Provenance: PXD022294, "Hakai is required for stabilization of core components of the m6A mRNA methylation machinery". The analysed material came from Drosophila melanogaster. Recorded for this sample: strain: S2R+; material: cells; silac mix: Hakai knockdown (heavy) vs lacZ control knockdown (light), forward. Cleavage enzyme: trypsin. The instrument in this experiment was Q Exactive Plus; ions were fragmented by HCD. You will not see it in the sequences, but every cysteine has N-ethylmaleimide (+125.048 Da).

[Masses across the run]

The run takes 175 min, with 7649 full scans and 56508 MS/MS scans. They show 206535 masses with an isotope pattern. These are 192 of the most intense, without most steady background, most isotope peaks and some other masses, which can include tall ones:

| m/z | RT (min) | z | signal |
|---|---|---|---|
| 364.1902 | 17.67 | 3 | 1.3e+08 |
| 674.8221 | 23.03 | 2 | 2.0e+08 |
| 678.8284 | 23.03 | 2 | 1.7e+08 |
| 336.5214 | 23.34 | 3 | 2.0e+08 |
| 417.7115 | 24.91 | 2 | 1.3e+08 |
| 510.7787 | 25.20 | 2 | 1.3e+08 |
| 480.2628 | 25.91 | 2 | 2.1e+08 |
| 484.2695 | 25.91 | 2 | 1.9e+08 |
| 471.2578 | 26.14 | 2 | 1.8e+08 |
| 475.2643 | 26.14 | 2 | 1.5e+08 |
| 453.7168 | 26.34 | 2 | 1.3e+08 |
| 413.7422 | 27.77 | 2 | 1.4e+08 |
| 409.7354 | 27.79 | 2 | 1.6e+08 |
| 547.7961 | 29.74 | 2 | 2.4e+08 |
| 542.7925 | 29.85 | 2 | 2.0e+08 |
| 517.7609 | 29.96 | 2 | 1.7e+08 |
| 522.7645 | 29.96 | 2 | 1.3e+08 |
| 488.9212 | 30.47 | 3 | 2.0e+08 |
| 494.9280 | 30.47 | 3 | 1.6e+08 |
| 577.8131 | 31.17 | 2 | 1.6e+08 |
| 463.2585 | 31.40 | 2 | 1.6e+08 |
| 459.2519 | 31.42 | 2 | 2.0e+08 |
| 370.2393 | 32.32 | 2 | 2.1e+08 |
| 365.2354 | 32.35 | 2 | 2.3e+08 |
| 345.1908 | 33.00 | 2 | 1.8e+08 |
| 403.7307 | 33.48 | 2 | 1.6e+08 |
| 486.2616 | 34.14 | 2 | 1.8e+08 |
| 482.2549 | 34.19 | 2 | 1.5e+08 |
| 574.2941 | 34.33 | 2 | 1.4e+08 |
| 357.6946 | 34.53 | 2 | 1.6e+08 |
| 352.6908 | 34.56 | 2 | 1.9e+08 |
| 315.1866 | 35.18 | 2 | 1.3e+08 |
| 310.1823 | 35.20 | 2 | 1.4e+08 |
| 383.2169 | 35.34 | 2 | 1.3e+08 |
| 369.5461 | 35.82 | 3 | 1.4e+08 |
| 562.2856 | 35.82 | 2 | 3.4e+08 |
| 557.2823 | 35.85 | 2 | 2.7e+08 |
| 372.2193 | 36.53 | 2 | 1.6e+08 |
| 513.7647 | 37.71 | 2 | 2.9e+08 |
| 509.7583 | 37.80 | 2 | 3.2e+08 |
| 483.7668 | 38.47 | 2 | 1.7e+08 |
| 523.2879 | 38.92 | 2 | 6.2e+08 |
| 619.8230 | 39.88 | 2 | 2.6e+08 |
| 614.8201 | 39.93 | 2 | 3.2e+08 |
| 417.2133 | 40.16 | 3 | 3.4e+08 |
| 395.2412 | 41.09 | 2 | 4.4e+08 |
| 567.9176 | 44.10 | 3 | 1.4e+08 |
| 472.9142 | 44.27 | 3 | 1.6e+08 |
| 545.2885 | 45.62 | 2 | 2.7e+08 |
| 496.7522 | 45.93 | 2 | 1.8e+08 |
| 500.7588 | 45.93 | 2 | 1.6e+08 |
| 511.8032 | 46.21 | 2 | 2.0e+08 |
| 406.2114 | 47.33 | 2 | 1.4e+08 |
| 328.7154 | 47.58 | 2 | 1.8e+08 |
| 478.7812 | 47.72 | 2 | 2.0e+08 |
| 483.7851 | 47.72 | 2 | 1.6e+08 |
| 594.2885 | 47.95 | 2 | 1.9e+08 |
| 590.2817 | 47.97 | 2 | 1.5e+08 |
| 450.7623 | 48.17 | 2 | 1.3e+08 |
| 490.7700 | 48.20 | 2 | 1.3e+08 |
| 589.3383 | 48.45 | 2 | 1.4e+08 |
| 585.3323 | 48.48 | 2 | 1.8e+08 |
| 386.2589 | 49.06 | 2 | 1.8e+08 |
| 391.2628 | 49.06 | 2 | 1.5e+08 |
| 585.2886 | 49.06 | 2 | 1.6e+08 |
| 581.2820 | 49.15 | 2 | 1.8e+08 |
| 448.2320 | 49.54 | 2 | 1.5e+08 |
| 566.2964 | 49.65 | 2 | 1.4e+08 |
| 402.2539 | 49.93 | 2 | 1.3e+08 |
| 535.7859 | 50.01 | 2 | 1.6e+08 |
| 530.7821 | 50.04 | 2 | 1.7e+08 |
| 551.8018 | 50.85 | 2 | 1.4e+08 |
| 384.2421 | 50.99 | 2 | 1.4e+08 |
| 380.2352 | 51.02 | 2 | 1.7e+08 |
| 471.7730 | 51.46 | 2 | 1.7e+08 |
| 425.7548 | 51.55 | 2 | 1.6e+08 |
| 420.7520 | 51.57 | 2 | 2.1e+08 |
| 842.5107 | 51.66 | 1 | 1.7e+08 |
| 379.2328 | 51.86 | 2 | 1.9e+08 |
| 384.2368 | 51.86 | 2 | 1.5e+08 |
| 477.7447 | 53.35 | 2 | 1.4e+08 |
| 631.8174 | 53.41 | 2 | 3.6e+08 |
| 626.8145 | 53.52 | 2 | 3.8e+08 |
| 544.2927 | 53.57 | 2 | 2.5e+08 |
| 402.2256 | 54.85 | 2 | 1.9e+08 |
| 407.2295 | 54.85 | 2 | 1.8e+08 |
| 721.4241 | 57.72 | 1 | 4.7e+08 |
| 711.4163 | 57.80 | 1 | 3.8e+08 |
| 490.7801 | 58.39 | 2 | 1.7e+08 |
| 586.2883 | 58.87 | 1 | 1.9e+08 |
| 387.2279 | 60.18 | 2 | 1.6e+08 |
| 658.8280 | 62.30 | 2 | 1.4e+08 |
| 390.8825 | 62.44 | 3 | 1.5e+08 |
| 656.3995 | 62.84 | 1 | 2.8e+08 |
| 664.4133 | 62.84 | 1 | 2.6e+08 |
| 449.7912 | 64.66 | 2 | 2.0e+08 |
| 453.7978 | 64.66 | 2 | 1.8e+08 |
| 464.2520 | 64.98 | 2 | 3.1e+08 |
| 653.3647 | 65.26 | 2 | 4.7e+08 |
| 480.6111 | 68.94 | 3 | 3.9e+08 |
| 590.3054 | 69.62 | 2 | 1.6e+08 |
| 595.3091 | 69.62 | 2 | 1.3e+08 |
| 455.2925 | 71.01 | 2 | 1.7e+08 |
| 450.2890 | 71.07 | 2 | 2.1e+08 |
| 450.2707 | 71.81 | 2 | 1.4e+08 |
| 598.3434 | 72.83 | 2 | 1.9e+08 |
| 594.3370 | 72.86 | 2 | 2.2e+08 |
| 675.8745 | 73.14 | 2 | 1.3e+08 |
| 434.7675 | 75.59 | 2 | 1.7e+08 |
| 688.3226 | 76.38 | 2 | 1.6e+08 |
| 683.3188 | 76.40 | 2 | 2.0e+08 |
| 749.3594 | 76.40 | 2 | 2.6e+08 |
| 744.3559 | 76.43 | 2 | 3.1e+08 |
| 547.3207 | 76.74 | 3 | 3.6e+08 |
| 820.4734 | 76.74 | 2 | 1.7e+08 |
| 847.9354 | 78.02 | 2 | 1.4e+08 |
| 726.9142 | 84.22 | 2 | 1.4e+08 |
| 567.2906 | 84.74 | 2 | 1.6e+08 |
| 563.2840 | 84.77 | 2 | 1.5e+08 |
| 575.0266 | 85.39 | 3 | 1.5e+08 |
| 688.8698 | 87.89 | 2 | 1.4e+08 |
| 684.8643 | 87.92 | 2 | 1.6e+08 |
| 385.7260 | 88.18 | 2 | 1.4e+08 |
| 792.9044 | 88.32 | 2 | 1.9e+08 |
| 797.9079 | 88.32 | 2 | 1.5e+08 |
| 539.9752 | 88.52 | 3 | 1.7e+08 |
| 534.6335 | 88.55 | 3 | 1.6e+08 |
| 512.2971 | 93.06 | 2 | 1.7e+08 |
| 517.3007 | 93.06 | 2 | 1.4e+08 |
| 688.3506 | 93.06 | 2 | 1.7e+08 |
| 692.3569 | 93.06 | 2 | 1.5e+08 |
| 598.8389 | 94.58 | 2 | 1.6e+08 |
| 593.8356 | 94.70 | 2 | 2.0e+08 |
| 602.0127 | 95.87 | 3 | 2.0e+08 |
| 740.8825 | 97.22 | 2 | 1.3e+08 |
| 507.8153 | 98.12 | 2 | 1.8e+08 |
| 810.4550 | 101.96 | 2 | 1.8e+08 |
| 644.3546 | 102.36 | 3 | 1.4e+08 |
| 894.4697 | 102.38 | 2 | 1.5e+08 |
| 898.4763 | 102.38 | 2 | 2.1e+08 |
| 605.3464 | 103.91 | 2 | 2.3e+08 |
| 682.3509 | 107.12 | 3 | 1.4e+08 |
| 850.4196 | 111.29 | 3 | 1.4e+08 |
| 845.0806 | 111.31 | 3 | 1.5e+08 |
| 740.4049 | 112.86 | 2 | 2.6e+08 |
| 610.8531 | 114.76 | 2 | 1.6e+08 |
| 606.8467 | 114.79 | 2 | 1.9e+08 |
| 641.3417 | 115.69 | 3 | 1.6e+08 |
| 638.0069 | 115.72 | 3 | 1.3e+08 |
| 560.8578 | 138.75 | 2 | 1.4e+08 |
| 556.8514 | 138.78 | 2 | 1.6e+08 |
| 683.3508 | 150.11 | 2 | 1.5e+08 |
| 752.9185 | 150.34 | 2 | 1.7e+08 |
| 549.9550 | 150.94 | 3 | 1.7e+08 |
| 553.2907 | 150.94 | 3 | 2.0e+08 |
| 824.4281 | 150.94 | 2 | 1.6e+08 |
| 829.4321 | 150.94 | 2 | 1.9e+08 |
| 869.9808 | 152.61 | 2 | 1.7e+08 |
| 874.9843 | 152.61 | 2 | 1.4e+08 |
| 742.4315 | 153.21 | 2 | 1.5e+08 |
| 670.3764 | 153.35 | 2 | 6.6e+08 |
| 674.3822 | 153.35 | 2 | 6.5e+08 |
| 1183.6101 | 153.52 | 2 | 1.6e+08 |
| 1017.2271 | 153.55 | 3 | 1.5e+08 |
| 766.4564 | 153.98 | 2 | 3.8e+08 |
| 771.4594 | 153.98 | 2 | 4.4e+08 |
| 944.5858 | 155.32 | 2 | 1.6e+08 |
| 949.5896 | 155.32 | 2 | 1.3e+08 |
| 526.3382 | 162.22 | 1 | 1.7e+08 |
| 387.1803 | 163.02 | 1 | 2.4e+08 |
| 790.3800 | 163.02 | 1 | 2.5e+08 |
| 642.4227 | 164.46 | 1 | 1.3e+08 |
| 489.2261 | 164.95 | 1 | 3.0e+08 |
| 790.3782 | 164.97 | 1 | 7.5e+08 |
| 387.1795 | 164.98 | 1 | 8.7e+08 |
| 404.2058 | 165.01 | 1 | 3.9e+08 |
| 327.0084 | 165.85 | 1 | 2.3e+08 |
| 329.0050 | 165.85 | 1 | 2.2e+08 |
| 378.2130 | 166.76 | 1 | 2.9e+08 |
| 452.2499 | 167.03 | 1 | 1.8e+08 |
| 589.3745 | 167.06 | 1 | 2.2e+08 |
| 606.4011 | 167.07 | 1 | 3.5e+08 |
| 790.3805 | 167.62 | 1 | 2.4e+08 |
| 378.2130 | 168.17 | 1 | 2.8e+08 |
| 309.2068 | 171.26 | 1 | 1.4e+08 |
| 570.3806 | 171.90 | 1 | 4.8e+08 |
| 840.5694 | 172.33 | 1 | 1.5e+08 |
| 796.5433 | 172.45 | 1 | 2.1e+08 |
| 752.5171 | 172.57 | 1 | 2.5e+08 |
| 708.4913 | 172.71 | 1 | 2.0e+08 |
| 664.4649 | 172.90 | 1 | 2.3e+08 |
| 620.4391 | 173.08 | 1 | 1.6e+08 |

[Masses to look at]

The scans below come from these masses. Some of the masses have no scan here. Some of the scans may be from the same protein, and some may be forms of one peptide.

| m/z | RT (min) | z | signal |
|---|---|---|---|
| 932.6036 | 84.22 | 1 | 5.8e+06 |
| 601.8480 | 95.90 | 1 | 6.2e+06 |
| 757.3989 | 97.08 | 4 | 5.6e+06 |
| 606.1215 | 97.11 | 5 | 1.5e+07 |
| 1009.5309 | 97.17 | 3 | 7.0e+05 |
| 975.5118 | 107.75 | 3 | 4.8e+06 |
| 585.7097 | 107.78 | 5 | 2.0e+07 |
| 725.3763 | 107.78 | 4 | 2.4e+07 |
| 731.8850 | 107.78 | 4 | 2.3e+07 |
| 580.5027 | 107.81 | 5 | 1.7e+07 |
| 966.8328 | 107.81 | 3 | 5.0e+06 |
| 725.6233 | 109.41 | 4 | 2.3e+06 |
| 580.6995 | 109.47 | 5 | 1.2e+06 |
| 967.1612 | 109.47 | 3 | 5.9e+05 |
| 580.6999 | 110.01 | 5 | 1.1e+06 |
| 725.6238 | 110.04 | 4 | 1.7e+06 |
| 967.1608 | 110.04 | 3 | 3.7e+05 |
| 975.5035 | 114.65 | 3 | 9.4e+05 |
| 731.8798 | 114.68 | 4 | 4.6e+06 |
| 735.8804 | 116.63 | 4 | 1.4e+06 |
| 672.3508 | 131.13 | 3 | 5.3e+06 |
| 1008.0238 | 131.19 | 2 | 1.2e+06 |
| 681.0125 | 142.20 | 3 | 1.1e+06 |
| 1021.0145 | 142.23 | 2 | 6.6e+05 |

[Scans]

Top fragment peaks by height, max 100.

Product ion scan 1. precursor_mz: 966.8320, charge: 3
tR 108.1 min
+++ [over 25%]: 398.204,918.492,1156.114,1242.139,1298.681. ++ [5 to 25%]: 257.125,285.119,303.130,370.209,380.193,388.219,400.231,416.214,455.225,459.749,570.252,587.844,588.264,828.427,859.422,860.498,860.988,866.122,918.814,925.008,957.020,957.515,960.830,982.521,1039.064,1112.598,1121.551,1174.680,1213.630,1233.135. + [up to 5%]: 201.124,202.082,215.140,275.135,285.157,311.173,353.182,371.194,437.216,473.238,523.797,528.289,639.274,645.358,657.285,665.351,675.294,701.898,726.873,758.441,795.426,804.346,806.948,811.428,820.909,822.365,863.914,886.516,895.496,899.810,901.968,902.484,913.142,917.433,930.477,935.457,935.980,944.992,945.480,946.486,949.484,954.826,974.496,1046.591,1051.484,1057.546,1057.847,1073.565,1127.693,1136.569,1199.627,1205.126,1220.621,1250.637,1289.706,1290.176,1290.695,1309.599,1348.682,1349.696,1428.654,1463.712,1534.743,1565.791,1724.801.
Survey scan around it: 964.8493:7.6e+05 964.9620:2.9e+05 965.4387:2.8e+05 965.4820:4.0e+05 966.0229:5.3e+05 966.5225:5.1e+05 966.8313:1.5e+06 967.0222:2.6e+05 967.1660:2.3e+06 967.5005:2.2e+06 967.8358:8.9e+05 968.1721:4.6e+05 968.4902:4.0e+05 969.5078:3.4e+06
Peptide matches:
1. SGGTLGDSFLDEGFLLDKKPGVHQPQR (very strong, 99%)
Fragment annotation: y22²⁺ = 1242.139, y20²⁺ = 1156.114, y8 = 918.492, b5-H2O = 398.204, y21²⁺ = 1213.630, y17²⁺ = 982.521, y19²⁺ = 1112.598, b4 = 303.130, precursor-H2O³⁺ = 960.830, b4-H2O = 285.119, y18²⁺ = 1039.064, y10²⁺ = 587.844, y16²⁺ = 925.008, y10 = 1174.680, b5 = 416.214, a5 = 388.219, b6-H2O = 455.225, b7 = 588.264, y22-H2O²⁺ = 1233.135, y8²⁺ = 459.749, y3 = 400.231, b7-H2O = 570.252, y25³⁺ = 918.814, a4 = 275.135, b3 = 202.082, b9-H2O = 804.346, y9 = 1046.591, y24³⁺ = 899.810, y11²⁺ = 645.358, b10-H2O = 917.433, y23-NH3²⁺ = 1290.176, b8 = 675.294, y5 = 665.351, y9²⁺ = 523.797, y13²⁺ = 758.441, y12²⁺ = 701.898, y4 = 528.289, y11 = 1289.706, b8-H2O = 657.285, internal TL = 215.140, b17 = 1724.801, b6 = 473.238, b9 = 822.365

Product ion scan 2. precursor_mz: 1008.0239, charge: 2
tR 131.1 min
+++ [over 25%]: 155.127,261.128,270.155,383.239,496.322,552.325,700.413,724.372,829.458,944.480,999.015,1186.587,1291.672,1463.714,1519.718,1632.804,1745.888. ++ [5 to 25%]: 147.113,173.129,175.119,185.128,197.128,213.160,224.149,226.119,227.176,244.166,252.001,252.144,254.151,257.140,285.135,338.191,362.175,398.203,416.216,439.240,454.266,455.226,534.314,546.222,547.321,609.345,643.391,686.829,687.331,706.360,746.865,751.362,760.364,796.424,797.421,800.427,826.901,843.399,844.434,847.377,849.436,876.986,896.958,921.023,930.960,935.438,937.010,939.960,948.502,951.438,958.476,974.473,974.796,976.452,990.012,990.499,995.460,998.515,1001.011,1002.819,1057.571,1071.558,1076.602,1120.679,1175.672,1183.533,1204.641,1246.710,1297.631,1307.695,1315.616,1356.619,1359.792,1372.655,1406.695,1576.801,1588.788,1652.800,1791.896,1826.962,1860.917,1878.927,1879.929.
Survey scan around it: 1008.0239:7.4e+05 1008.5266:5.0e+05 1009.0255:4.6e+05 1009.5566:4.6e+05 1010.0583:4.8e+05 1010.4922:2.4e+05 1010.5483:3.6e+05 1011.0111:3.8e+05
Peptide matches:
1. K[+8.0142]SGGTLGDSFLDEGFLLDK[+8.0142] (very strong, 99%)
Fragment annotation: precursor-H2O²⁺ = 999.015, b8 = 724.372, y7 = 829.458, y11 = 1291.672, y2 = 270.155, y3 = 383.239, b12 = 1186.587, y13 = 1463.714, y1 = 155.127, b16 = 1632.804, y6 = 700.413, b15 = 1519.718, y4 = 496.322, b17 = 1745.888, y8 = 944.480, b6 = 552.325, b13 = 1315.616, y18 isotope = 1879.929, b18 = 1860.917, y9 = 1057.571, b11 = 1071.558, y10 = 1204.641, b18²⁺ = 930.960, y14 = 1576.801, b14 = 1372.655, y12 = 1406.695, b14²⁺ isotope = 687.331, b15²⁺ = 760.364, b5 = 439.240, b14²⁺ = 686.829, y17 = 1791.896, y18 = 1878.927, y5 = 643.391, b7 = 609.345, b6-H2O = 534.314, b10 = 958.476, y18²⁺ = 939.960, b8-H2O = 706.360, b2 = 224.149, internal LL = 227.176, y2-H2O = 252.144, b15-H2O²⁺ = 751.362, b4 = 338.191

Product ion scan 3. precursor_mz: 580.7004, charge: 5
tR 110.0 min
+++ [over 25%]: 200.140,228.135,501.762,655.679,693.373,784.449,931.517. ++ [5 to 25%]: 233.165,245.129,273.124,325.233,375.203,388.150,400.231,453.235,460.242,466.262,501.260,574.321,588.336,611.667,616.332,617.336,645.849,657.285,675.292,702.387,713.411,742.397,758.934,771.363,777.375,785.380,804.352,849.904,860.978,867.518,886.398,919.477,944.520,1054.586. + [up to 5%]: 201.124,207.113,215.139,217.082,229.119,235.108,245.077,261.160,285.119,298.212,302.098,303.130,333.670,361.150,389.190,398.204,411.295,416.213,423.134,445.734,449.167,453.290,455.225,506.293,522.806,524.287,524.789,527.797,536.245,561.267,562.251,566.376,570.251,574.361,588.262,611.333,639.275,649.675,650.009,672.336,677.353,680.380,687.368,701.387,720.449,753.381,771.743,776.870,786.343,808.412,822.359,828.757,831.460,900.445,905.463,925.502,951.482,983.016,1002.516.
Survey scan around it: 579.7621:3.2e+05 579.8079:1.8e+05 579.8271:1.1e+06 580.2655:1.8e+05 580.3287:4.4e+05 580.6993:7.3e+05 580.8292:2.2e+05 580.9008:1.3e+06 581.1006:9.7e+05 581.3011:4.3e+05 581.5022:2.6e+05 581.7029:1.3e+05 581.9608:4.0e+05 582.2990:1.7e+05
Compared with scan 1, this peptide measures about 0.99 Da heavier. The peaks in common include that scan's b4, b5, b7, b8, b9 and y3. Moved by the same mass, divided by the ion's charge: that scan's y8 to 919.477, y8²⁺ to 460.242, y9²⁺ to 524.287, y10²⁺ to 588.336, y11²⁺ to 645.849.
Peptide matches:
1. SGGTLGDSFLDEGFLLDKKPGVHQ[+0.9840]PQR (strong, 90%)
Fragment annotation: y17³⁺ = 655.679, y18³⁺ = 693.373, y16³⁺ = 617.336, y15³⁺ = 574.321, b8-H2O = 657.285, b9-H2O = 804.352, y8 = 919.477, y12²⁺ = 702.387, y13²⁺ = 758.934, y19³⁺ = 742.397, y15²⁺ = 860.978, y8²⁺ = 460.242, y10²⁺ = 588.336, b8 = 675.292, y11²⁺ = 645.849, y3 = 400.231, b5-H2O = 398.204, y17²⁺ = 983.016, b9 = 822.359, b4-H2O = 285.119, y16²⁺ = 925.502, internal DEG = 302.098, b7 = 588.262, y22³⁺ = 828.757, b7-H2O = 570.251, b4 = 303.130, b6-H2O = 455.225, b5 = 416.213, y9²⁺ isotope = 524.789, y13³⁺ = 506.293, y9²⁺ = 524.287, internal DEGF = 449.167, y5²⁺ = 333.670

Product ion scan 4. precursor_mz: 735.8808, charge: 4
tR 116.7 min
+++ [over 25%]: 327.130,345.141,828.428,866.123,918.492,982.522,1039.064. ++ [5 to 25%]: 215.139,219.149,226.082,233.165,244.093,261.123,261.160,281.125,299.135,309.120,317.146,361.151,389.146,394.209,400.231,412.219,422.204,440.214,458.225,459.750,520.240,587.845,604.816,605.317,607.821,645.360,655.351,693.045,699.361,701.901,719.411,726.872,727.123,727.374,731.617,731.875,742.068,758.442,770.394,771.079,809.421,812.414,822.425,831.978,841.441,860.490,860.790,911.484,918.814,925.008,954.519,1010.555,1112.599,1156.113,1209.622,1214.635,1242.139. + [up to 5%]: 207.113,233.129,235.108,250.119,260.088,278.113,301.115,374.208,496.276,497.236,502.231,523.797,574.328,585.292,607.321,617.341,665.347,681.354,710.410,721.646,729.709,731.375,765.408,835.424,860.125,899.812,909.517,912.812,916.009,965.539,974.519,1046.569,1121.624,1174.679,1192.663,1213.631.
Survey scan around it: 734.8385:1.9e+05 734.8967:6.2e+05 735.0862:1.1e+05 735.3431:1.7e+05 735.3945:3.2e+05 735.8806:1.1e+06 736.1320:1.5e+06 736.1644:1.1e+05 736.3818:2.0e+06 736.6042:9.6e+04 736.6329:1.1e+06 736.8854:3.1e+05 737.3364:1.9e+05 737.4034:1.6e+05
Compared with scan 1, the neutral mass is about 42.02 Da heavier. Shared peaks include that scan's y17²⁺, y18²⁺, y19²⁺, y20²⁺, y21²⁺, y22²⁺, y24³⁺ and y25³⁺. Moved by the same mass: that scan's b4 to 345.141, b5 to 458.225.
Peptide matches:
1. [+42.0106]-SGGTLGDSFLDEGFLLDKKPGVHQPQR (strong, 85%)
2. none of these (very weak, 15%)
Fragment annotation: y22³⁺ = 828.428, b4-H2O = 327.130, y17²⁺ = 982.522, b4 = 345.141, y23³⁺ = 866.123, y18²⁺ = 1039.064, y8 = 918.492, y20³⁺ = 771.079, y15²⁺ = 860.490, b5-H2O = 440.214, y21³⁺ = 809.421, y16²⁺ = 925.008, y10²⁺ = 587.845, y19³⁺ = 742.068, b3 = 244.093, y8²⁺ = 459.750, a4 = 317.146, y13²⁺ = 758.442, internal FL-CO = 233.165, y18³⁺ = 693.045, y12²⁺ = 701.901, y19²⁺ = 1112.599, y11²⁺ = 645.360, y3 = 400.231, b3-H2O = 226.082, b5 = 458.225, precursor-NH3⁴⁺ = 731.617, y22²⁺ = 1242.139, y17³⁺ = 655.351, y20²⁺ = 1156.113, internal FL = 261.160, y14²⁺ = 831.978, y25³⁺ = 918.814, internal TL = 215.139, internal SF = 235.108, y10 = 1174.679, internal SF-CO = 207.113, b6-H2O = 497.236, y5 = 665.347, internal GDS = 260.088, y9²⁺ = 523.797, y21²⁺ = 1213.631, y16-H2O²⁺ = 916.009, precursor-H2O⁴⁺ = 731.375, y24³⁺ = 899.812

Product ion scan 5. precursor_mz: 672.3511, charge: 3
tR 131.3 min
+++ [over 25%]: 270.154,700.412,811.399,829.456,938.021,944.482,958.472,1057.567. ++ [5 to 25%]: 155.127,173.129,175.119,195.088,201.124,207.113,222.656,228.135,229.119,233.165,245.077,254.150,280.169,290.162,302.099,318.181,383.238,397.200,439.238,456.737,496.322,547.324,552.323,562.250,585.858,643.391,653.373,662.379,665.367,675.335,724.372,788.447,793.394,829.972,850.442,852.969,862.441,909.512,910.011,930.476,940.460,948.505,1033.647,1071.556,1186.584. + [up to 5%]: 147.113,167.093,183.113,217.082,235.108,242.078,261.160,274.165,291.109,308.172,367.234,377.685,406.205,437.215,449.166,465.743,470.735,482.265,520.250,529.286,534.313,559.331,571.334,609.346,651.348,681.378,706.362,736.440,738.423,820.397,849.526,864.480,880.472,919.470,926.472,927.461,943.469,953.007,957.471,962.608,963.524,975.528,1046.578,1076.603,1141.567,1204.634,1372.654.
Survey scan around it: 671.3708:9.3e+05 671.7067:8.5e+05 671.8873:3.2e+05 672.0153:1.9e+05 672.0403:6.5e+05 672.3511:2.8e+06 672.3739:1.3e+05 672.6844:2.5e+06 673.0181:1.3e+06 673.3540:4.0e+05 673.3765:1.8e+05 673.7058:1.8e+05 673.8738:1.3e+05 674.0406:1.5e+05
Same neutral mass as scan 2, at another charge and at about the same time. Recurring here: that scan's y3, y4, y5, y6, y7, y8, y9 and y10.
Peptide matches:
1. K[+8.0142]SGGTLGDSFLDEGFLLDK[+8.0142] (very strong, 99%)
Fragment annotation: y8 = 944.482, b10 = 958.472, y6 = 700.412, y9 = 1057.567, b9 = 811.399, y7 = 829.456, y2 = 270.154, y3 = 383.238, b9-H2O = 793.394, b10-H2O = 940.460, y4 = 496.322, b8 = 724.372, internal LD = 229.119, y5 = 643.391, b6 = 552.323, b11 = 1071.556, y1 = 155.127, internal DE = 245.077, internal LD-CO = 201.124, b12 = 1186.584, internal DEG = 302.099, internal GFL = 318.181, internal FL-CO = 233.165, internal SF-CO = 207.113, b9-H2O²⁺ = 397.200, b5 = 439.238, a10 = 930.476, internal DEGF = 449.166, y8-H2O = 926.472, y10 = 1204.634, b9²⁺ = 406.205, internal DE-CO = 217.082, internal FL = 261.160, b8-H2O = 706.362, b14 = 1372.654, b7 = 609.346, y9²⁺ = 529.286, b10-H2O²⁺ = 470.735, internal SF = 235.108, b6-H2O = 534.313, y8-NH3 = 927.461

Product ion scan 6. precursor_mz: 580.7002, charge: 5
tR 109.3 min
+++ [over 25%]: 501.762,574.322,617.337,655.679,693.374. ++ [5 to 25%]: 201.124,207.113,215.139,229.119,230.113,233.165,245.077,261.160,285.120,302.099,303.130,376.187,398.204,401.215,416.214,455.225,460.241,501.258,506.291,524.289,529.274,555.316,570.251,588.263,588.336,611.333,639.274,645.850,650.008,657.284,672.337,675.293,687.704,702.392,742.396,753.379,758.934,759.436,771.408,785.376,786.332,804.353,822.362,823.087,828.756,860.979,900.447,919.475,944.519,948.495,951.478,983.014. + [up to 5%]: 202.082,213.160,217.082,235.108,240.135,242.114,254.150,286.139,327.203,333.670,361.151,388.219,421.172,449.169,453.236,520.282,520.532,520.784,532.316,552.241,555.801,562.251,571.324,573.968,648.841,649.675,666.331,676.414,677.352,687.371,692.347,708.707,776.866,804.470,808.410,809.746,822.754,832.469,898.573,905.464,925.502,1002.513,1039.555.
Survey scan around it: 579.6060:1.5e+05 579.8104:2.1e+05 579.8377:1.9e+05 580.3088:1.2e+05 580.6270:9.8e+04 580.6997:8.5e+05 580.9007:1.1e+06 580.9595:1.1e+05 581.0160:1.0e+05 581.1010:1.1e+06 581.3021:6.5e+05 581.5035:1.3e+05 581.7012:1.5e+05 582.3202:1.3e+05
Same precursor as scan 3. A modification may sit on another residue here, which would move the fragments between the two sites. The peaks in common include scan 3's y15³⁺, y16²⁺, y16³⁺, y17²⁺, y17³⁺, y18³⁺, y19³⁺ and y22³⁺.
Peptide matches:
1. SGGTLGDSFLDEGFLLDKKPGVHQPQ[+0.9840]R (strong, 90%)
Fragment annotation: y17³⁺ = 655.679, y18³⁺ = 693.374, y15³⁺ = 574.322, y16³⁺ = 617.337, y12²⁺ = 702.392, y8 = 919.475, b9-H2O = 804.353, b8-H2O = 657.284, internal FL-CO = 233.165, y13²⁺ isotope = 759.436, y19³⁺ = 742.396, y13²⁺ = 758.934, y11²⁺ = 645.850, y10²⁺ = 588.336, b8 = 675.293, y8²⁺ = 460.241, b9 = 822.362, y15²⁺ = 860.979, y17²⁺ = 983.014, y3 = 401.215, internal LD-CO = 201.124, internal LD = 229.119, internal SF-CO = 207.113, b5-H2O = 398.204, internal FL = 261.160, y22³⁺ = 828.756, b7 = 588.263, b4 = 303.130, b4-H2O = 285.120, internal FLD = 376.187, y20³⁺ = 771.408, internal DEG = 302.099, internal TL = 215.139, b5 = 416.214, y14³⁺ = 555.316, internal DE = 245.077, b7-H2O = 570.251, y4 = 529.274, y13³⁺ = 506.291, y9²⁺ = 524.289, b6-H2O = 455.225, y14²⁺ = 832.469, y5 = 666.331, internal DE-CO = 217.082, y16²⁺ = 925.502, y5²⁺ = 333.670, b3 = 202.082, internal SF = 235.108, internal DEGF = 449.169, internal LGD = 286.139, a5 = 388.219, internal PGV = 254.150, y21³⁺ = 809.746, y18²⁺ = 1039.555

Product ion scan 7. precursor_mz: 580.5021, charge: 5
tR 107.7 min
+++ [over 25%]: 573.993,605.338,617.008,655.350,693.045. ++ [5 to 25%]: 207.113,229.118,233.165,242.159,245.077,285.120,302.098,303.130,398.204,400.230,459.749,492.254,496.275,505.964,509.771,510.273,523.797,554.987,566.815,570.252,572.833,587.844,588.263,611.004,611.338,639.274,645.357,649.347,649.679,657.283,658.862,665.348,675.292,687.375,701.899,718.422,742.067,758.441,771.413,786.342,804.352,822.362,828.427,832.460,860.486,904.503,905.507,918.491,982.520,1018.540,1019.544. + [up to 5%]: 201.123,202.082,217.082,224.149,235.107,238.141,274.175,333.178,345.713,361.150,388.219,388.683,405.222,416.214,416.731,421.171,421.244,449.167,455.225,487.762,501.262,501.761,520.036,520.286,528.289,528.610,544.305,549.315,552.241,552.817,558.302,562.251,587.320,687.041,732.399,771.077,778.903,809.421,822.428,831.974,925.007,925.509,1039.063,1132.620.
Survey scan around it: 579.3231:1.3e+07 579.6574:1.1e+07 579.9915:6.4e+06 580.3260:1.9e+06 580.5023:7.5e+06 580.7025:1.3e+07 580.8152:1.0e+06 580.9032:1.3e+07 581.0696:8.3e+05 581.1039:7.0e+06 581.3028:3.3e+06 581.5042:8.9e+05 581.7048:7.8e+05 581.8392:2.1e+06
The same neutral mass as scan 1, at another charge and at about the same time. Shared peaks include scan 1's y9²⁺, y10²⁺, y11²⁺, y12²⁺, y13²⁺, y16²⁺, y17²⁺ and y18²⁺.
Peptide matches:
1. SGGTLGDSFLDEGFLLDKKPGVHQPQR (very strong, 99%)
Fragment annotation: y17³⁺ = 655.350, y18³⁺ = 693.045, y15³⁺ = 573.993, y16³⁺ = 617.008, y12²⁺ = 701.899, b9-H2O = 804.352, b8-H2O = 657.283, y13²⁺ = 758.441, y8 = 918.491, y10²⁺ = 587.844, y8²⁺ = 459.749, y11²⁺ = 645.357, y19³⁺ = 742.067, y15²⁺ = 860.486, b9 = 822.362, b8 = 675.292, y3 = 400.230, y17²⁺ = 982.520, y22³⁺ = 828.427, b5-H2O = 398.204, y20³⁺ isotope = 771.413, b7 = 588.263, b4-H2O = 285.120, internal DEG = 302.098, internal SF-CO = 207.113, b4 = 303.130, b7-H2O = 570.252, y9²⁺ = 523.797, y13³⁺ = 505.964, y14³⁺ = 554.987, internal DE = 245.077, internal LD = 229.118, y5 = 665.348, b5 = 416.214, y16²⁺ isotope = 925.509, y5²⁺ = 333.178, internal DEGF = 449.167, y20³⁺ = 771.077, y4 = 528.289, b6-H2O = 455.225, internal DE-CO = 217.082, internal LD-CO = 201.123, a5 = 388.219, y14²⁺ = 831.974, y16²⁺ = 925.007, internal SF = 235.107, b3 = 202.082, y18²⁺ = 1039.063, y21³⁺ = 809.421

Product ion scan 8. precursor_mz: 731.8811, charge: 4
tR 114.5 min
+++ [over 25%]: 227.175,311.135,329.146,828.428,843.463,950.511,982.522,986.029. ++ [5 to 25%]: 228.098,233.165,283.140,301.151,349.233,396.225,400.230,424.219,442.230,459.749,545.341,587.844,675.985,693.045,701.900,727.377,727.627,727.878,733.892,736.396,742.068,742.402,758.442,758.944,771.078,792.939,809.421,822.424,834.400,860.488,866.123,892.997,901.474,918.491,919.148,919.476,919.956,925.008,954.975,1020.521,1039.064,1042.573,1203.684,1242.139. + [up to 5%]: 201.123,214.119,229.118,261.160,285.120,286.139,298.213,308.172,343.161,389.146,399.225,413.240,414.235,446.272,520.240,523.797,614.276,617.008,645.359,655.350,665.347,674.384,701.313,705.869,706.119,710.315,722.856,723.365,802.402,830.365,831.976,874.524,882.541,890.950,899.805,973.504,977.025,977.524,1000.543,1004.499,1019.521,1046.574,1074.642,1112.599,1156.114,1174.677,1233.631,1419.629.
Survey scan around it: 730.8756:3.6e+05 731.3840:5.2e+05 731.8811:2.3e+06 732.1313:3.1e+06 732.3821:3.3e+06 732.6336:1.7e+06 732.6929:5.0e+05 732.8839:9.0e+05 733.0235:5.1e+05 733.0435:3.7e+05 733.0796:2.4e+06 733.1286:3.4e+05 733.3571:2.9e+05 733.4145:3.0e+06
Compared with scan 1, the neutral mass is about 26.02 Da heavier. Recurring here: scan 1's y13²⁺, y16²⁺, y17²⁺, y18²⁺, y19²⁺, y20²⁺, y22²⁺ and y24³⁺. Shifted by that mass: that scan's b3 to 228.098, b4 to 329.146, b5 to 442.230, b7 to 614.276, b8 to 701.313.
Peptide matches:
1. [+26.0157]-SGGTLGDSFLDEGFLLDKKPGVHQPQR (strong, 85%)
2. none of these (very weak, 15%)
Fragment annotation: y22³⁺ = 828.428, b4 = 329.146, b4-H2O = 311.135, internal LL = 227.175, y17²⁺ = 982.522, y23³⁺ = 866.123, y18²⁺ = 1039.064, y8 = 918.491, b5-H2O = 424.219, precursor-NH3⁴⁺ = 727.627, y15²⁺ = 860.488, a4 = 301.151, b3 = 228.098, y16²⁺ = 925.008, y20³⁺ = 771.078, y10²⁺ = 587.844, y21³⁺ = 809.421, precursor-NH3⁴⁺ isotope = 727.878, y19³⁺ isotope = 742.402, y12²⁺ = 701.900, y8²⁺ = 459.749, y13²⁺ isotope = 758.944, y13²⁺ = 758.442, y18³⁺ = 693.045, b5 = 442.230, internal FL-CO = 233.165, y19³⁺ = 742.068, precursor-H2O⁴⁺ = 727.377, y3 = 400.230, y22²⁺ = 1242.139, y19²⁺ = 1112.599, y11²⁺ = 645.359, y17³⁺ = 655.350, y16³⁺ = 617.008, y14²⁺ = 831.976, internal FL = 261.160, internal LGD = 286.139, internal LD-CO = 201.123, y22-NH3²⁺ = 1233.631, internal LD = 229.118, y24³⁺ = 899.805, b7 = 614.276, y10 = 1174.677, y20²⁺ = 1156.114, y5 = 665.347, b8 = 701.313, y9²⁺ = 523.797, a5 = 414.235, b9-H2O = 830.365

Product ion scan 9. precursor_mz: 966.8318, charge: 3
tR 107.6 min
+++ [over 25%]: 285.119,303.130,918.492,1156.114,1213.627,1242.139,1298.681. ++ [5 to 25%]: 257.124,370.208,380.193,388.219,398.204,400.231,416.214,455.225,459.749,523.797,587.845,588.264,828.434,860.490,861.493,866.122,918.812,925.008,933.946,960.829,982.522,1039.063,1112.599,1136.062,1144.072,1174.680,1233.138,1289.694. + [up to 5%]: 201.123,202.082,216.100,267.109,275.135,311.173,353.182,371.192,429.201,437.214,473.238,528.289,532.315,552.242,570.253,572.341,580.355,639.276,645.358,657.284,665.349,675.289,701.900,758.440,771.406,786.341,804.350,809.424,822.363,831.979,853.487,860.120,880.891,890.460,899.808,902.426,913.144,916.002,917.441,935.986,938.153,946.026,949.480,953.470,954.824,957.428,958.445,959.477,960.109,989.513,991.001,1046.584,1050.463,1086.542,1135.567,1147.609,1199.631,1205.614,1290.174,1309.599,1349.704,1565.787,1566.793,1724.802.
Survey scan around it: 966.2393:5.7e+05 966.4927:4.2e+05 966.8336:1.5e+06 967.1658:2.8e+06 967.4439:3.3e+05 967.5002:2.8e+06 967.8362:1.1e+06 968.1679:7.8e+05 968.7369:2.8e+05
The same neutral mass as scan 7, at another charge and at about the same time. Shared peaks include that scan's y11²⁺, y12²⁺, y13²⁺, y14²⁺, y15²⁺, y16²⁺, y17²⁺ and y18²⁺.
Peptide matches:
1. SGGTLGDSFLDEGFLLDKKPGVHQPQR (very strong, 99%)
Fragment annotation: y22²⁺ = 1242.139, y20²⁺ = 1156.114, y8 = 918.492, b4 = 303.130, y21²⁺ = 1213.627, b4-H2O = 285.119, b5-H2O = 398.204, y18²⁺ = 1039.063, precursor-H2O³⁺ = 960.829, y17²⁺ = 982.522, y19²⁺ = 1112.599, y16²⁺ = 925.008, y10²⁺ = 587.845, y10 = 1174.680, a5 = 388.219, b6-H2O = 455.225, b5 = 416.214, b7 = 588.264, y8²⁺ = 459.749, y25³⁺ = 918.812, y15²⁺ = 860.490, y22-H2O²⁺ = 1233.138, y3 = 400.231, y9²⁺ = 523.797, a4 = 275.135, b3 = 202.082, y5 = 665.349, y9 = 1046.584, b7-H2O = 570.253, b9-H2O = 804.350, b10-H2O = 917.441, y11²⁺ = 645.358, y13²⁺ = 758.440, y24³⁺ = 899.808, b8-H2O = 657.284, y4 = 528.289, b8 = 675.289, b9 = 822.363, y12²⁺ = 701.900, y16-H2O²⁺ = 916.002, b6 = 473.238, y14²⁺ = 831.979, b17 = 1724.802, b19²⁺ = 991.001, y20-NH3²⁺ = 1147.609, internal GGT = 216.100, y23-NH3²⁺ = 1290.174

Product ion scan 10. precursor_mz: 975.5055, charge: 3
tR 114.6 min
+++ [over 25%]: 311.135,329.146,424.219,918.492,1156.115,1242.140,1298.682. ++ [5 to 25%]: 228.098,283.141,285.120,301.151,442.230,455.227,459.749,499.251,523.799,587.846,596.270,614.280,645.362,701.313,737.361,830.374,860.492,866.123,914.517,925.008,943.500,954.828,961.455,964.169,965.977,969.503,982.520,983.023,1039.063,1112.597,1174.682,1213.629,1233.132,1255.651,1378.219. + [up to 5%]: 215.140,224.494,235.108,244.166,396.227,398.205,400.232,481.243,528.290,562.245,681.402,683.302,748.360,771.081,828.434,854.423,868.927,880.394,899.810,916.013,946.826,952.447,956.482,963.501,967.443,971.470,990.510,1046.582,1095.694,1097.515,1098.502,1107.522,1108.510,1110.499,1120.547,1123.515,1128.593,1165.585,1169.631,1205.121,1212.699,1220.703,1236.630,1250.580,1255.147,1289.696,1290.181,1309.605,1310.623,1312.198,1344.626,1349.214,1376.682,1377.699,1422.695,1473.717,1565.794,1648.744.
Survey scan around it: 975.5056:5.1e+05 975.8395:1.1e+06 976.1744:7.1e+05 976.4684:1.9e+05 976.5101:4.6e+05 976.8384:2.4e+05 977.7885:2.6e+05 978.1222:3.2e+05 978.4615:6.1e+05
Same neutral mass as scan 8, in a different charge state and at about the same time. The peaks in common include scan 8's y15²⁺, y16²⁺, y17²⁺, y18²⁺, y19²⁺, y20²⁺, y22²⁺ and y24³⁺.
Peptide matches:
1. [+26.0157]-SGGTLGDSFLDEGFLLDKKPGVHQPQR (strong, 90%)
Fragment annotation: y22²⁺ = 1242.140, b4 = 329.146, b4-H2O = 311.135, y23²⁺ = 1298.682, y20²⁺ = 1156.115, b5-H2O = 424.219, y8 = 918.492, y21²⁺ = 1213.629, precursor-H2O³⁺ = 969.503, y18²⁺ = 1039.063, a4 = 301.151, y17²⁺ isotope = 983.023, y19²⁺ = 1112.597, y16²⁺ = 925.008, b7 = 614.280, b5 = 442.230, y10 = 1174.682, b3 = 228.098, y17²⁺ = 982.520, y10²⁺ = 587.846, y15²⁺ = 860.492, y8²⁺ = 459.749, y22-H2O²⁺ = 1233.132, b6 = 499.251, y9²⁺ = 523.799, b9-H2O = 830.374, y11²⁺ = 645.362, b7-H2O = 596.270, b10 = 961.455, b8 = 701.313, y3 = 400.232, b8-H2O = 683.302, y9 = 1046.582, b6-H2O = 481.243, y23-NH3²⁺ = 1290.181, internal TL = 215.140, y24²⁺ = 1349.214, internal SF = 235.108, y21-NH3²⁺ = 1205.121, y11 = 1289.696, y4 = 528.290, y16-H2O²⁺ = 916.013, y24³⁺ = 899.810

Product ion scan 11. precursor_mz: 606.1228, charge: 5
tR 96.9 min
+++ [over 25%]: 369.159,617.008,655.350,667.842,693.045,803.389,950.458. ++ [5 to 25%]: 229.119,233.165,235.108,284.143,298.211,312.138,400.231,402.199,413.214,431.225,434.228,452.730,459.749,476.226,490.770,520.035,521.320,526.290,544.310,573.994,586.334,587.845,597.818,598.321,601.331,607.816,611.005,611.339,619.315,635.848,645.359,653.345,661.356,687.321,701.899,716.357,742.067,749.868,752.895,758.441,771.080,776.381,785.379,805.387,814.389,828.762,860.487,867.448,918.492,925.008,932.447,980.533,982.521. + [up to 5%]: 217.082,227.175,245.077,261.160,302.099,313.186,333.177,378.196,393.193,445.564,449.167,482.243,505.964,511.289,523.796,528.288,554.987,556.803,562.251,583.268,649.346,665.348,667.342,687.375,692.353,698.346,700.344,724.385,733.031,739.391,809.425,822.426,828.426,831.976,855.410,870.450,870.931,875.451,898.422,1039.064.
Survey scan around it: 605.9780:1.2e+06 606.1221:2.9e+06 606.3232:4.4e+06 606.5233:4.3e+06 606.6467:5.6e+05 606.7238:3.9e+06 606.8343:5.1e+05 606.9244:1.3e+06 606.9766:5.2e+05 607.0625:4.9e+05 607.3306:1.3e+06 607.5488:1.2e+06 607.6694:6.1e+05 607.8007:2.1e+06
Against scan 1, the neutral mass is about 128.10 Da heavier. Recurring here: scan 1's y9²⁺, y10²⁺, y11²⁺, y12²⁺, y13²⁺, y16²⁺, y17²⁺ and y18²⁺. Moved by the same mass: that scan's b4 to 431.225 (b5 here), b5 to 544.310 (b6 here), b6 to 601.331 (b7 here), b7 to 716.357 (b8 here), b8 to 803.389 (b9 here).
Peptide matches:
1. KSGGTLGDSFLDEGFLLDKKPGVHQPQR (very strong, 99%)
Fragment annotation: y17³⁺ = 655.350, y18³⁺ = 693.045, b10 = 950.458, b9 = 803.389, y16³⁺ = 617.008, y15³⁺ = 573.994, y19³⁺ = 742.067, b9-H2O = 785.379, b8 = 716.357, y12²⁺ = 701.899, y8 = 918.492, b5 = 431.225, y13²⁺ = 758.441, b10-H2O = 932.447, y8²⁺ = 459.749, y10²⁺ = 587.845, b6 = 544.310, y15²⁺ = 860.487, y20³⁺ = 771.080, y17²⁺ = 982.521, y11²⁺ = 645.359, y22³⁺ isotope = 828.762, b7 = 601.331, y3 = 400.231, internal LD = 229.119, b5-H2O = 413.214, b9²⁺ = 402.199, internal FL-CO = 233.165, y16²⁺ = 925.008, internal SF = 235.108, y21³⁺ = 809.425, internal DEG = 302.099, y22³⁺ = 828.426, y13³⁺ = 505.964, y9²⁺ = 523.796, y5 = 665.348, y4 = 528.288, y5²⁺ = 333.177, b9-H2O²⁺ = 393.193, internal DE-CO = 217.082, y14³⁺ = 554.987, internal DEGF = 449.167, internal DE = 245.077, internal LL = 227.175, y14²⁺ = 831.976, b8-H2O = 698.346, y18²⁺ = 1039.064, internal FL = 261.160

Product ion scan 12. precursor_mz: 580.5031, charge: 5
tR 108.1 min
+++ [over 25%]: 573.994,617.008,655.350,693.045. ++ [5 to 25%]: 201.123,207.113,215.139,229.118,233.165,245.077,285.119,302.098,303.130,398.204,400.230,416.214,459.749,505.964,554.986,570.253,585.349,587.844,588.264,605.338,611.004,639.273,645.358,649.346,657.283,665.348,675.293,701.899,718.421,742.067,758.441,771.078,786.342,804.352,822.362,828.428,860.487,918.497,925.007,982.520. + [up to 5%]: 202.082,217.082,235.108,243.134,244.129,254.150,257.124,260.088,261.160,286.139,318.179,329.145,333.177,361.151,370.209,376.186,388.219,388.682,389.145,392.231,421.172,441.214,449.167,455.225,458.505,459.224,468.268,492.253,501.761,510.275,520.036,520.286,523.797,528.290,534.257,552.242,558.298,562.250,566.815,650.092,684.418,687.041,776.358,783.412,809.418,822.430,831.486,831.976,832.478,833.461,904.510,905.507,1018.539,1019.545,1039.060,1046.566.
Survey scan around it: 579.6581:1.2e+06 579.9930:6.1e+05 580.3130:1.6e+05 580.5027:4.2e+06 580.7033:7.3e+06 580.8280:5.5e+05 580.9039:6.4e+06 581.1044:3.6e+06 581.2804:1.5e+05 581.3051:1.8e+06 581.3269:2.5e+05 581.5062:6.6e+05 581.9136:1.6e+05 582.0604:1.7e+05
Same neutral mass as scan 1, at another charge and at about the same time. The peaks in common include that scan's y9²⁺, y10²⁺, y11²⁺, y12²⁺, y13²⁺, y16²⁺, y17²⁺ and y18²⁺.
Peptide matches:
1. SGGTLGDSFLDEGFLLDKKPGVHQPQR (very strong, 99%)
Fragment annotation: y17³⁺ = 655.350, y18³⁺ = 693.045, y16³⁺ = 617.008, y15³⁺ = 573.994, y8 = 918.497, b9-H2O = 804.352, y13²⁺ = 758.441, y12²⁺ = 701.899, b8-H2O = 657.283, y19³⁺ = 742.067, y10²⁺ = 587.844, y11²⁺ = 645.358, y8²⁺ = 459.749, b9 = 822.362, b8 = 675.293, y15²⁺ = 860.487, y3 = 400.230, y17²⁺ = 982.520, internal SF-CO = 207.113, y22³⁺ = 828.428, b5-H2O = 398.204, b4-H2O = 285.119, internal TL = 215.139, internal FL-CO = 233.165, internal DEG = 302.098, b7 = 588.264, y16²⁺ = 925.007, internal LD = 229.118, b4 = 303.130, b7-H2O = 570.253, internal LD-CO = 201.123, y13³⁺ = 505.964, y20³⁺ = 771.078, b5 = 416.214, y14³⁺ = 554.986, internal DE = 245.077, y5 = 665.348, y14²⁺ isotope = 832.478, y5²⁺ = 333.177, b6-H2O = 455.225, y4 = 528.290, internal DEGF = 449.167, internal SF = 235.108, internal DE-CO = 217.082, y9²⁺ = 523.797, y14²⁺ = 831.976, b3 = 202.082, y4-H2O = 510.275, internal FL = 261.160, y18²⁺ = 1039.060, a5 = 388.219, y21³⁺ = 809.418, y12³⁺ = 468.268, internal LGD = 286.139, y10³⁺ = 392.231, internal PGV = 254.150, internal GDS = 260.088, internal DK = 244.129, internal FLD = 376.186, internal GFL = 318.179

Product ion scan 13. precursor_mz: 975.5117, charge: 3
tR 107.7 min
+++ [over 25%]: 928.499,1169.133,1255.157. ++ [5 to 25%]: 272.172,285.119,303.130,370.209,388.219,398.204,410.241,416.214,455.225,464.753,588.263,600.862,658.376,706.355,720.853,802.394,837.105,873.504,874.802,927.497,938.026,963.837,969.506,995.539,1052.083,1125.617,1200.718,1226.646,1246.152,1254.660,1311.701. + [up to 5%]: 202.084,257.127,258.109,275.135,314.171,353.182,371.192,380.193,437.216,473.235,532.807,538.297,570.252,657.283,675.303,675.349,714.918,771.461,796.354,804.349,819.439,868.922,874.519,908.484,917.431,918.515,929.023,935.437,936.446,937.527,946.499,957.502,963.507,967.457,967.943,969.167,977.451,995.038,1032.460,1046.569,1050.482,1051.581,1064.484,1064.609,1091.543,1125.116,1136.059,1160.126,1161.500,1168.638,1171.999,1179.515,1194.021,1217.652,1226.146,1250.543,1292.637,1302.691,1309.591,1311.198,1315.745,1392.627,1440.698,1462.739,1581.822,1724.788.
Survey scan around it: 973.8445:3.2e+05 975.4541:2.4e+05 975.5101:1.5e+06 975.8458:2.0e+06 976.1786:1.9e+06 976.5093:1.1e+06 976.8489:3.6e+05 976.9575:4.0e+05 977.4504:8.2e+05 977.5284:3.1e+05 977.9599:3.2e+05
Relative to scan 12, this peptide measures about 26.03 Da heavier. Shared peaks include that scan's b3, b4, b5 and b7. Shifted by that mass, divided by the ion's charge: that scan's y10²⁺ to 600.862, y11²⁺ to 658.376, y12²⁺ to 714.918, y13²⁺ to 771.461, y15²⁺ to 873.504.
Peptide matches:
1. SGGTLGDSFLDEGFLLDK[+8.0142]K[+8.0142]PGVHQPQR[+10.0083] (very strong, 99%)
Fragment annotation: y22²⁺ = 1255.157, y20²⁺ = 1169.133, y8 = 928.499, y23²⁺ = 1311.701, y18²⁺ = 1052.083, y21²⁺ = 1226.646, b5-H2O = 398.204, b4-H2O = 285.119, y17²⁺ = 995.539, precursor-H2O³⁺ = 969.506, y19²⁺ = 1125.617, b4 = 303.130, y16²⁺ = 938.026, y10²⁺ = 600.862, y10 = 1200.718, a5 = 388.219, y15²⁺ = 873.504, y22-H2O²⁺ = 1246.152, b5 = 416.214, y25³⁺ = 927.497, b7 = 588.263, b6-H2O = 455.225, y3 = 410.241, y11²⁺ = 658.376, y8²⁺ = 464.753, b9-H2O = 804.349, y24³⁺ = 908.484, a4 = 275.135, b7-H2O = 570.252, y9 = 1064.609, b10-H2O = 917.431, y9²⁺ = 532.807, b12 = 1179.515, b3 = 202.084, b12-H2O = 1161.500, b11-H2O = 1032.460, b8-H2O = 657.283, y23-H2O²⁺ = 1302.691, y12²⁺ = 714.918, y11 = 1315.745, y13²⁺ = 771.461, b11 = 1050.482, y4 = 538.297, b6 = 473.235, b17 = 1724.788, y16-H2O²⁺ = 929.023, y26³⁺ = 946.499, y20-H2O²⁺ = 1160.126

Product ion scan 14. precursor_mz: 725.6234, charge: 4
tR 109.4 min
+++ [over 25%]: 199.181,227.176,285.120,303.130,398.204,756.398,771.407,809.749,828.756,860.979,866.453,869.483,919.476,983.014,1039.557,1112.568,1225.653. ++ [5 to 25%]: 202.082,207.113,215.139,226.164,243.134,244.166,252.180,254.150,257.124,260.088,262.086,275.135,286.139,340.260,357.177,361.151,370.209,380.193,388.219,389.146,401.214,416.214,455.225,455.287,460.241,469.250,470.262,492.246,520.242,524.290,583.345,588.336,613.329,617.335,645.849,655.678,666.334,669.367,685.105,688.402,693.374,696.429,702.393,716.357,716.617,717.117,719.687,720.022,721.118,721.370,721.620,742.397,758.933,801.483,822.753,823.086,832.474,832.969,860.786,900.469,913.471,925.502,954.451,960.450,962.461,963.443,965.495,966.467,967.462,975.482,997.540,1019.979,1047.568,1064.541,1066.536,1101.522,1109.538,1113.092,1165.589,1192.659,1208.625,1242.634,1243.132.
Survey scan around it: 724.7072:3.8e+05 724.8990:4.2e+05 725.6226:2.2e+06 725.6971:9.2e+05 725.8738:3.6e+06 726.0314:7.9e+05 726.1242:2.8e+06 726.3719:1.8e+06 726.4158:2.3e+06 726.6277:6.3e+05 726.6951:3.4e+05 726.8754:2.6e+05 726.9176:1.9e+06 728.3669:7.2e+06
Same neutral mass as scan 6, at another charge and at about the same time. Shared peaks include scan 6's y17²⁺, y17³⁺, y18²⁺, y18³⁺, y19³⁺, y20³⁺, y21³⁺ and y22³⁺.
Peptide matches:
1. SGGTLGDSFLDEGFLLDKKPGVHQPQ[+0.9840]R (strong, 90%)
2. SGGTLGDSFLDEGFLLDKKPGVHQ[+0.9840]PQR (very weak, 5%)
These differ only in where the modification sits.
Fragment annotation, taking the likeliest candidate: y22³⁺ = 828.756, internal LL-CO = 199.181, y17²⁺ = 983.014, internal LL = 227.176, y8 = 919.476, y23³⁺ = 866.453, y18²⁺ = 1039.557, b4-H2O = 285.120, b4 = 303.130, b5-H2O = 398.204, y20³⁺ = 771.407, y21³⁺ = 809.749, y15²⁺ = 860.979, precursor-NH3⁴⁺ = 721.370, precursor-NH3⁴⁺ isotope = 721.620, y16²⁺ = 925.502, y8²⁺ = 460.241, y10²⁺ = 588.336, precursor-H2O⁴⁺ = 721.118, y18³⁺ = 693.374, y12²⁺ = 702.393, y19³⁺ = 742.397, b3 = 202.082, internal TL = 215.139, y22²⁺ isotope = 1243.132, y13²⁺ = 758.933, b5 = 416.214, a5 = 388.219, b6-H2O = 455.225, y19²⁺ = 1113.092, y11²⁺ = 645.849, y17³⁺ = 655.678, y3 = 401.214, y5 = 666.334, a4 = 275.135, y14²⁺ isotope = 832.969, internal LGD = 286.139, y22²⁺ = 1242.634, y9 = 1047.568, internal GDS = 260.088, internal PGV = 254.150, y16³⁺ = 617.335, y14²⁺ = 832.474, y9²⁺ = 524.290

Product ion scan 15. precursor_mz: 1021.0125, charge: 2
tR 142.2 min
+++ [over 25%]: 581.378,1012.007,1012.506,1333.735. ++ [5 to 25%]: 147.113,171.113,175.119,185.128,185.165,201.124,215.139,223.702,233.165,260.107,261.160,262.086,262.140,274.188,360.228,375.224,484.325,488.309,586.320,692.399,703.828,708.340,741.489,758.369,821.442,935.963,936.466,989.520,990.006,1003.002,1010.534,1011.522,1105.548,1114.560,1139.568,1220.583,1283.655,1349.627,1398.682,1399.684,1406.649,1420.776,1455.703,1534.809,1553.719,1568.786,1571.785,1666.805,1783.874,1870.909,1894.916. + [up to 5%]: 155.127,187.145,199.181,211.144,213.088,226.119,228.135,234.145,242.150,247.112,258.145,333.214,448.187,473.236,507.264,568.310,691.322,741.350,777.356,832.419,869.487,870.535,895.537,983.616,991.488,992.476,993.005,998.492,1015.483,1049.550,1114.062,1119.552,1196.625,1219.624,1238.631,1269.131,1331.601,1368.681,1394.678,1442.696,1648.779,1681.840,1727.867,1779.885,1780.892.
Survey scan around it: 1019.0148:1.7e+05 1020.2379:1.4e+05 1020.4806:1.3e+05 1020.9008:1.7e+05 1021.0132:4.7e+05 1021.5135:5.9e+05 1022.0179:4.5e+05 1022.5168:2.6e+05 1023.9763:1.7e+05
Peptide matches:
1. [+42.0106]-KSGGTLGDSFLDEGFLLDK (strong, 90%)
Fragment annotation: precursor-NH3²⁺ = 1012.506, precursor-H2O²⁺ = 1012.007, y2 = 262.140, y13 = 1455.703, b8 = 758.369, y11 = 1283.655, y3 = 375.224, y7 = 821.442, b12 = 1220.583, y4 = 488.309, y8 = 936.466, y1 = 147.113, internal FL = 261.160, y12 isotope = 1399.684, b1 = 171.113, y12 = 1398.682, y14 = 1568.786, b6 = 586.320, b13 = 1349.627, internal FL-CO = 233.165, internal TL = 215.139, b18 = 1894.916, y18 = 1870.909, b15 = 1553.719, y6 = 692.399, b11 = 1105.548, b14²⁺ = 703.828, b16 = 1666.805, y17 = 1783.874, b14 = 1406.649, y18²⁺ = 935.963, b5 = 473.236, b17 isotope = 1780.892, y9 = 1049.550, y10 = 1196.625, b2 = 258.145, b16-H2O = 1648.779, b17 = 1779.885, b6-H2O = 568.310, b15²⁺ = 777.356, b10 = 992.476, internal TL-CO = 187.145, b8-NH3 = 741.350

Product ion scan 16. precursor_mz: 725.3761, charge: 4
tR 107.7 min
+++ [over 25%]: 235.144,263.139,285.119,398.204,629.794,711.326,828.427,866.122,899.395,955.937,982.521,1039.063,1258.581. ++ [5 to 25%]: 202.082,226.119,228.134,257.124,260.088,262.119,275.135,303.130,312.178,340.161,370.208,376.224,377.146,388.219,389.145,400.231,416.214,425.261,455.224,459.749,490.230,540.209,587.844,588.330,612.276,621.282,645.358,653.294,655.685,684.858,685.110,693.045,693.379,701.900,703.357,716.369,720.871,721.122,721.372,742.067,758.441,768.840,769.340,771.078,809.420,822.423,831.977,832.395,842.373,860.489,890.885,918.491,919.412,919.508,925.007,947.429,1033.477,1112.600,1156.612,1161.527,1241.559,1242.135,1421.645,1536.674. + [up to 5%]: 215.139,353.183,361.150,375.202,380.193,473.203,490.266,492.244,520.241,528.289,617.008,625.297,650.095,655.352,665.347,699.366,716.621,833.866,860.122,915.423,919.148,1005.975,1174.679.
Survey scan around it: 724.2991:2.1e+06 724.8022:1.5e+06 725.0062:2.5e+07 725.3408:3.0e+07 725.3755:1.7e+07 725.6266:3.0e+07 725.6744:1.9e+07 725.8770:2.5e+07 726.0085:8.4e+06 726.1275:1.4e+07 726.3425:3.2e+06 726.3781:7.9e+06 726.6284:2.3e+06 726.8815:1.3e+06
Same neutral mass as scan 1, in a different charge state and at about the same time. The peaks in common include that scan's y11²⁺, y12²⁺, y13²⁺, y16²⁺, y17²⁺, y18²⁺, y19²⁺ and y22²⁺.
Peptide matches:
1. SGGTLGDSFLDEGFLLDKKPGVHQPQR (very strong, 99%)
Fragment annotation: y22³⁺ = 828.427, y17²⁺ = 982.521, b4-H2O = 285.119, y18²⁺ = 1039.063, b5-H2O = 398.204, y8 = 918.491, b4 = 303.130, precursor-NH3⁴⁺ = 721.122, y21³⁺ = 809.420, y15²⁺ = 860.489, y20³⁺ = 771.078, y16²⁺ = 925.007, y8²⁺ = 459.749, precursor-NH3⁴⁺ isotope = 721.372, y19³⁺ = 742.067, y12²⁺ = 701.900, y18³⁺ isotope = 693.379, y10²⁺ = 587.844, y13²⁺ = 758.441, a5 = 388.219, b5 = 416.214, y11²⁺ = 645.358, b3 = 202.082, precursor-H2O⁴⁺ = 720.871, y18³⁺ = 693.045, internal QP = 226.119, y3 = 400.231, y19²⁺ = 1112.600, a4 = 275.135, y17³⁺ isotope = 655.685, y14²⁺ = 831.977, b6-H2O = 455.224, internal GDS = 260.088, y22²⁺ = 1242.135, y17³⁺ = 655.352, y5 = 665.347, y4 = 528.289, y10 = 1174.679, y16³⁺ = 617.008, internal TL = 215.139
Likely also present: YVINFDYPQNSEDYIHR, 3+, precursor 725.01. Ions: b2 = 263.139, y2 = 312.178, b3 = 376.224, y3 = 425.261, b4 = 490.266, y5 = 703.357, y6 = 832.395, b7 = 915.423, y9 = 1161.527, y10 = 1258.581, y11 = 1421.645, y12 = 1536.674

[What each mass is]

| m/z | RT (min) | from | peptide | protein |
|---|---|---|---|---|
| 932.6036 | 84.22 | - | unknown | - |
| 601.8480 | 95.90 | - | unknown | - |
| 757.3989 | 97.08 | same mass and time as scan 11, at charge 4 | KSGGTLGDSFLDEGFLLDKKPGVHQPQR | CCT2 |
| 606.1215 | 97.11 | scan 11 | KSGGTLGDSFLDEGFLLDKKPGVHQPQR | CCT2 |
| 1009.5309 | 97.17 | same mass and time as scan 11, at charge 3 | KSGGTLGDSFLDEGFLLDKKPGVHQPQR | CCT2 |
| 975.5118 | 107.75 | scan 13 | SGGTLGDSFLDEGFLLDK[+8.0142]K[+8.0142]PGVHQPQR[+10.0083] | CCT2 |
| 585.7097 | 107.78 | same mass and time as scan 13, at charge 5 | SGGTLGDSFLDEGFLLDK[+8.0142]K[+8.0142]PGVHQPQR[+10.0083] | CCT2 |
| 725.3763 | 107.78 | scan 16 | SGGTLGDSFLDEGFLLDKKPGVHQPQR | CCT2 |
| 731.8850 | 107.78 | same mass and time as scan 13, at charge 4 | SGGTLGDSFLDEGFLLDK[+8.0142]K[+8.0142]PGVHQPQR[+10.0083] | CCT2 |
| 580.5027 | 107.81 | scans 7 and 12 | SGGTLGDSFLDEGFLLDKKPGVHQPQR | CCT2 |
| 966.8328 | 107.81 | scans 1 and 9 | SGGTLGDSFLDEGFLLDKKPGVHQPQR | CCT2 |
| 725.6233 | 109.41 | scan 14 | SGGTLGDSFLDEGFLLDKKPGVHQPQ[+0.9840]R (site uncertain) | CCT2 |
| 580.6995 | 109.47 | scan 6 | SGGTLGDSFLDEGFLLDKKPGVHQPQ[+0.9840]R | CCT2 |
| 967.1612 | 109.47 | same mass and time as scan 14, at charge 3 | SGGTLGDSFLDEGFLLDKKPGVHQPQ[+0.9840]R (site uncertain) | CCT2 |
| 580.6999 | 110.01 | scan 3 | SGGTLGDSFLDEGFLLDKKPGVHQ[+0.9840]PQR | CCT2 |
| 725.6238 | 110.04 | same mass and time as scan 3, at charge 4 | SGGTLGDSFLDEGFLLDKKPGVHQ[+0.9840]PQR | CCT2 |
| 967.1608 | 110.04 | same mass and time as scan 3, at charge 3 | SGGTLGDSFLDEGFLLDKKPGVHQ[+0.9840]PQR | CCT2 |
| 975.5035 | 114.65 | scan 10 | [+26.0157]-SGGTLGDSFLDEGFLLDKKPGVHQPQR | CCT2 |
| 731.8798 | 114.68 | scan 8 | [+26.0157]-SGGTLGDSFLDEGFLLDKKPGVHQPQR | CCT2 |
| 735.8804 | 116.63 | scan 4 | [+42.0106]-SGGTLGDSFLDEGFLLDKKPGVHQPQR | CCT2 |
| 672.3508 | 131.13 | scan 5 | K[+8.0142]SGGTLGDSFLDEGFLLDK[+8.0142] | CCT2 |
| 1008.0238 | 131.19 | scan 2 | K[+8.0142]SGGTLGDSFLDEGFLLDK[+8.0142] | CCT2 |
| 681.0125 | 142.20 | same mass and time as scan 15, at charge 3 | [+42.0106]-KSGGTLGDSFLDEGFLLDK | CCT2 |
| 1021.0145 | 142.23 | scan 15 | [+42.0106]-KSGGTLGDSFLDEGFLLDK | CCT2 |

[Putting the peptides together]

- Scans 1, 2, 3, 4, 5, 6, 7, 8, 9, 10, 11, 12, 13, 14, 15 and 16: 3 peptides of T-complex protein 1 subunit beta (CCT2, Q9W392). These scans cover residues 204-231 of its 535 residues.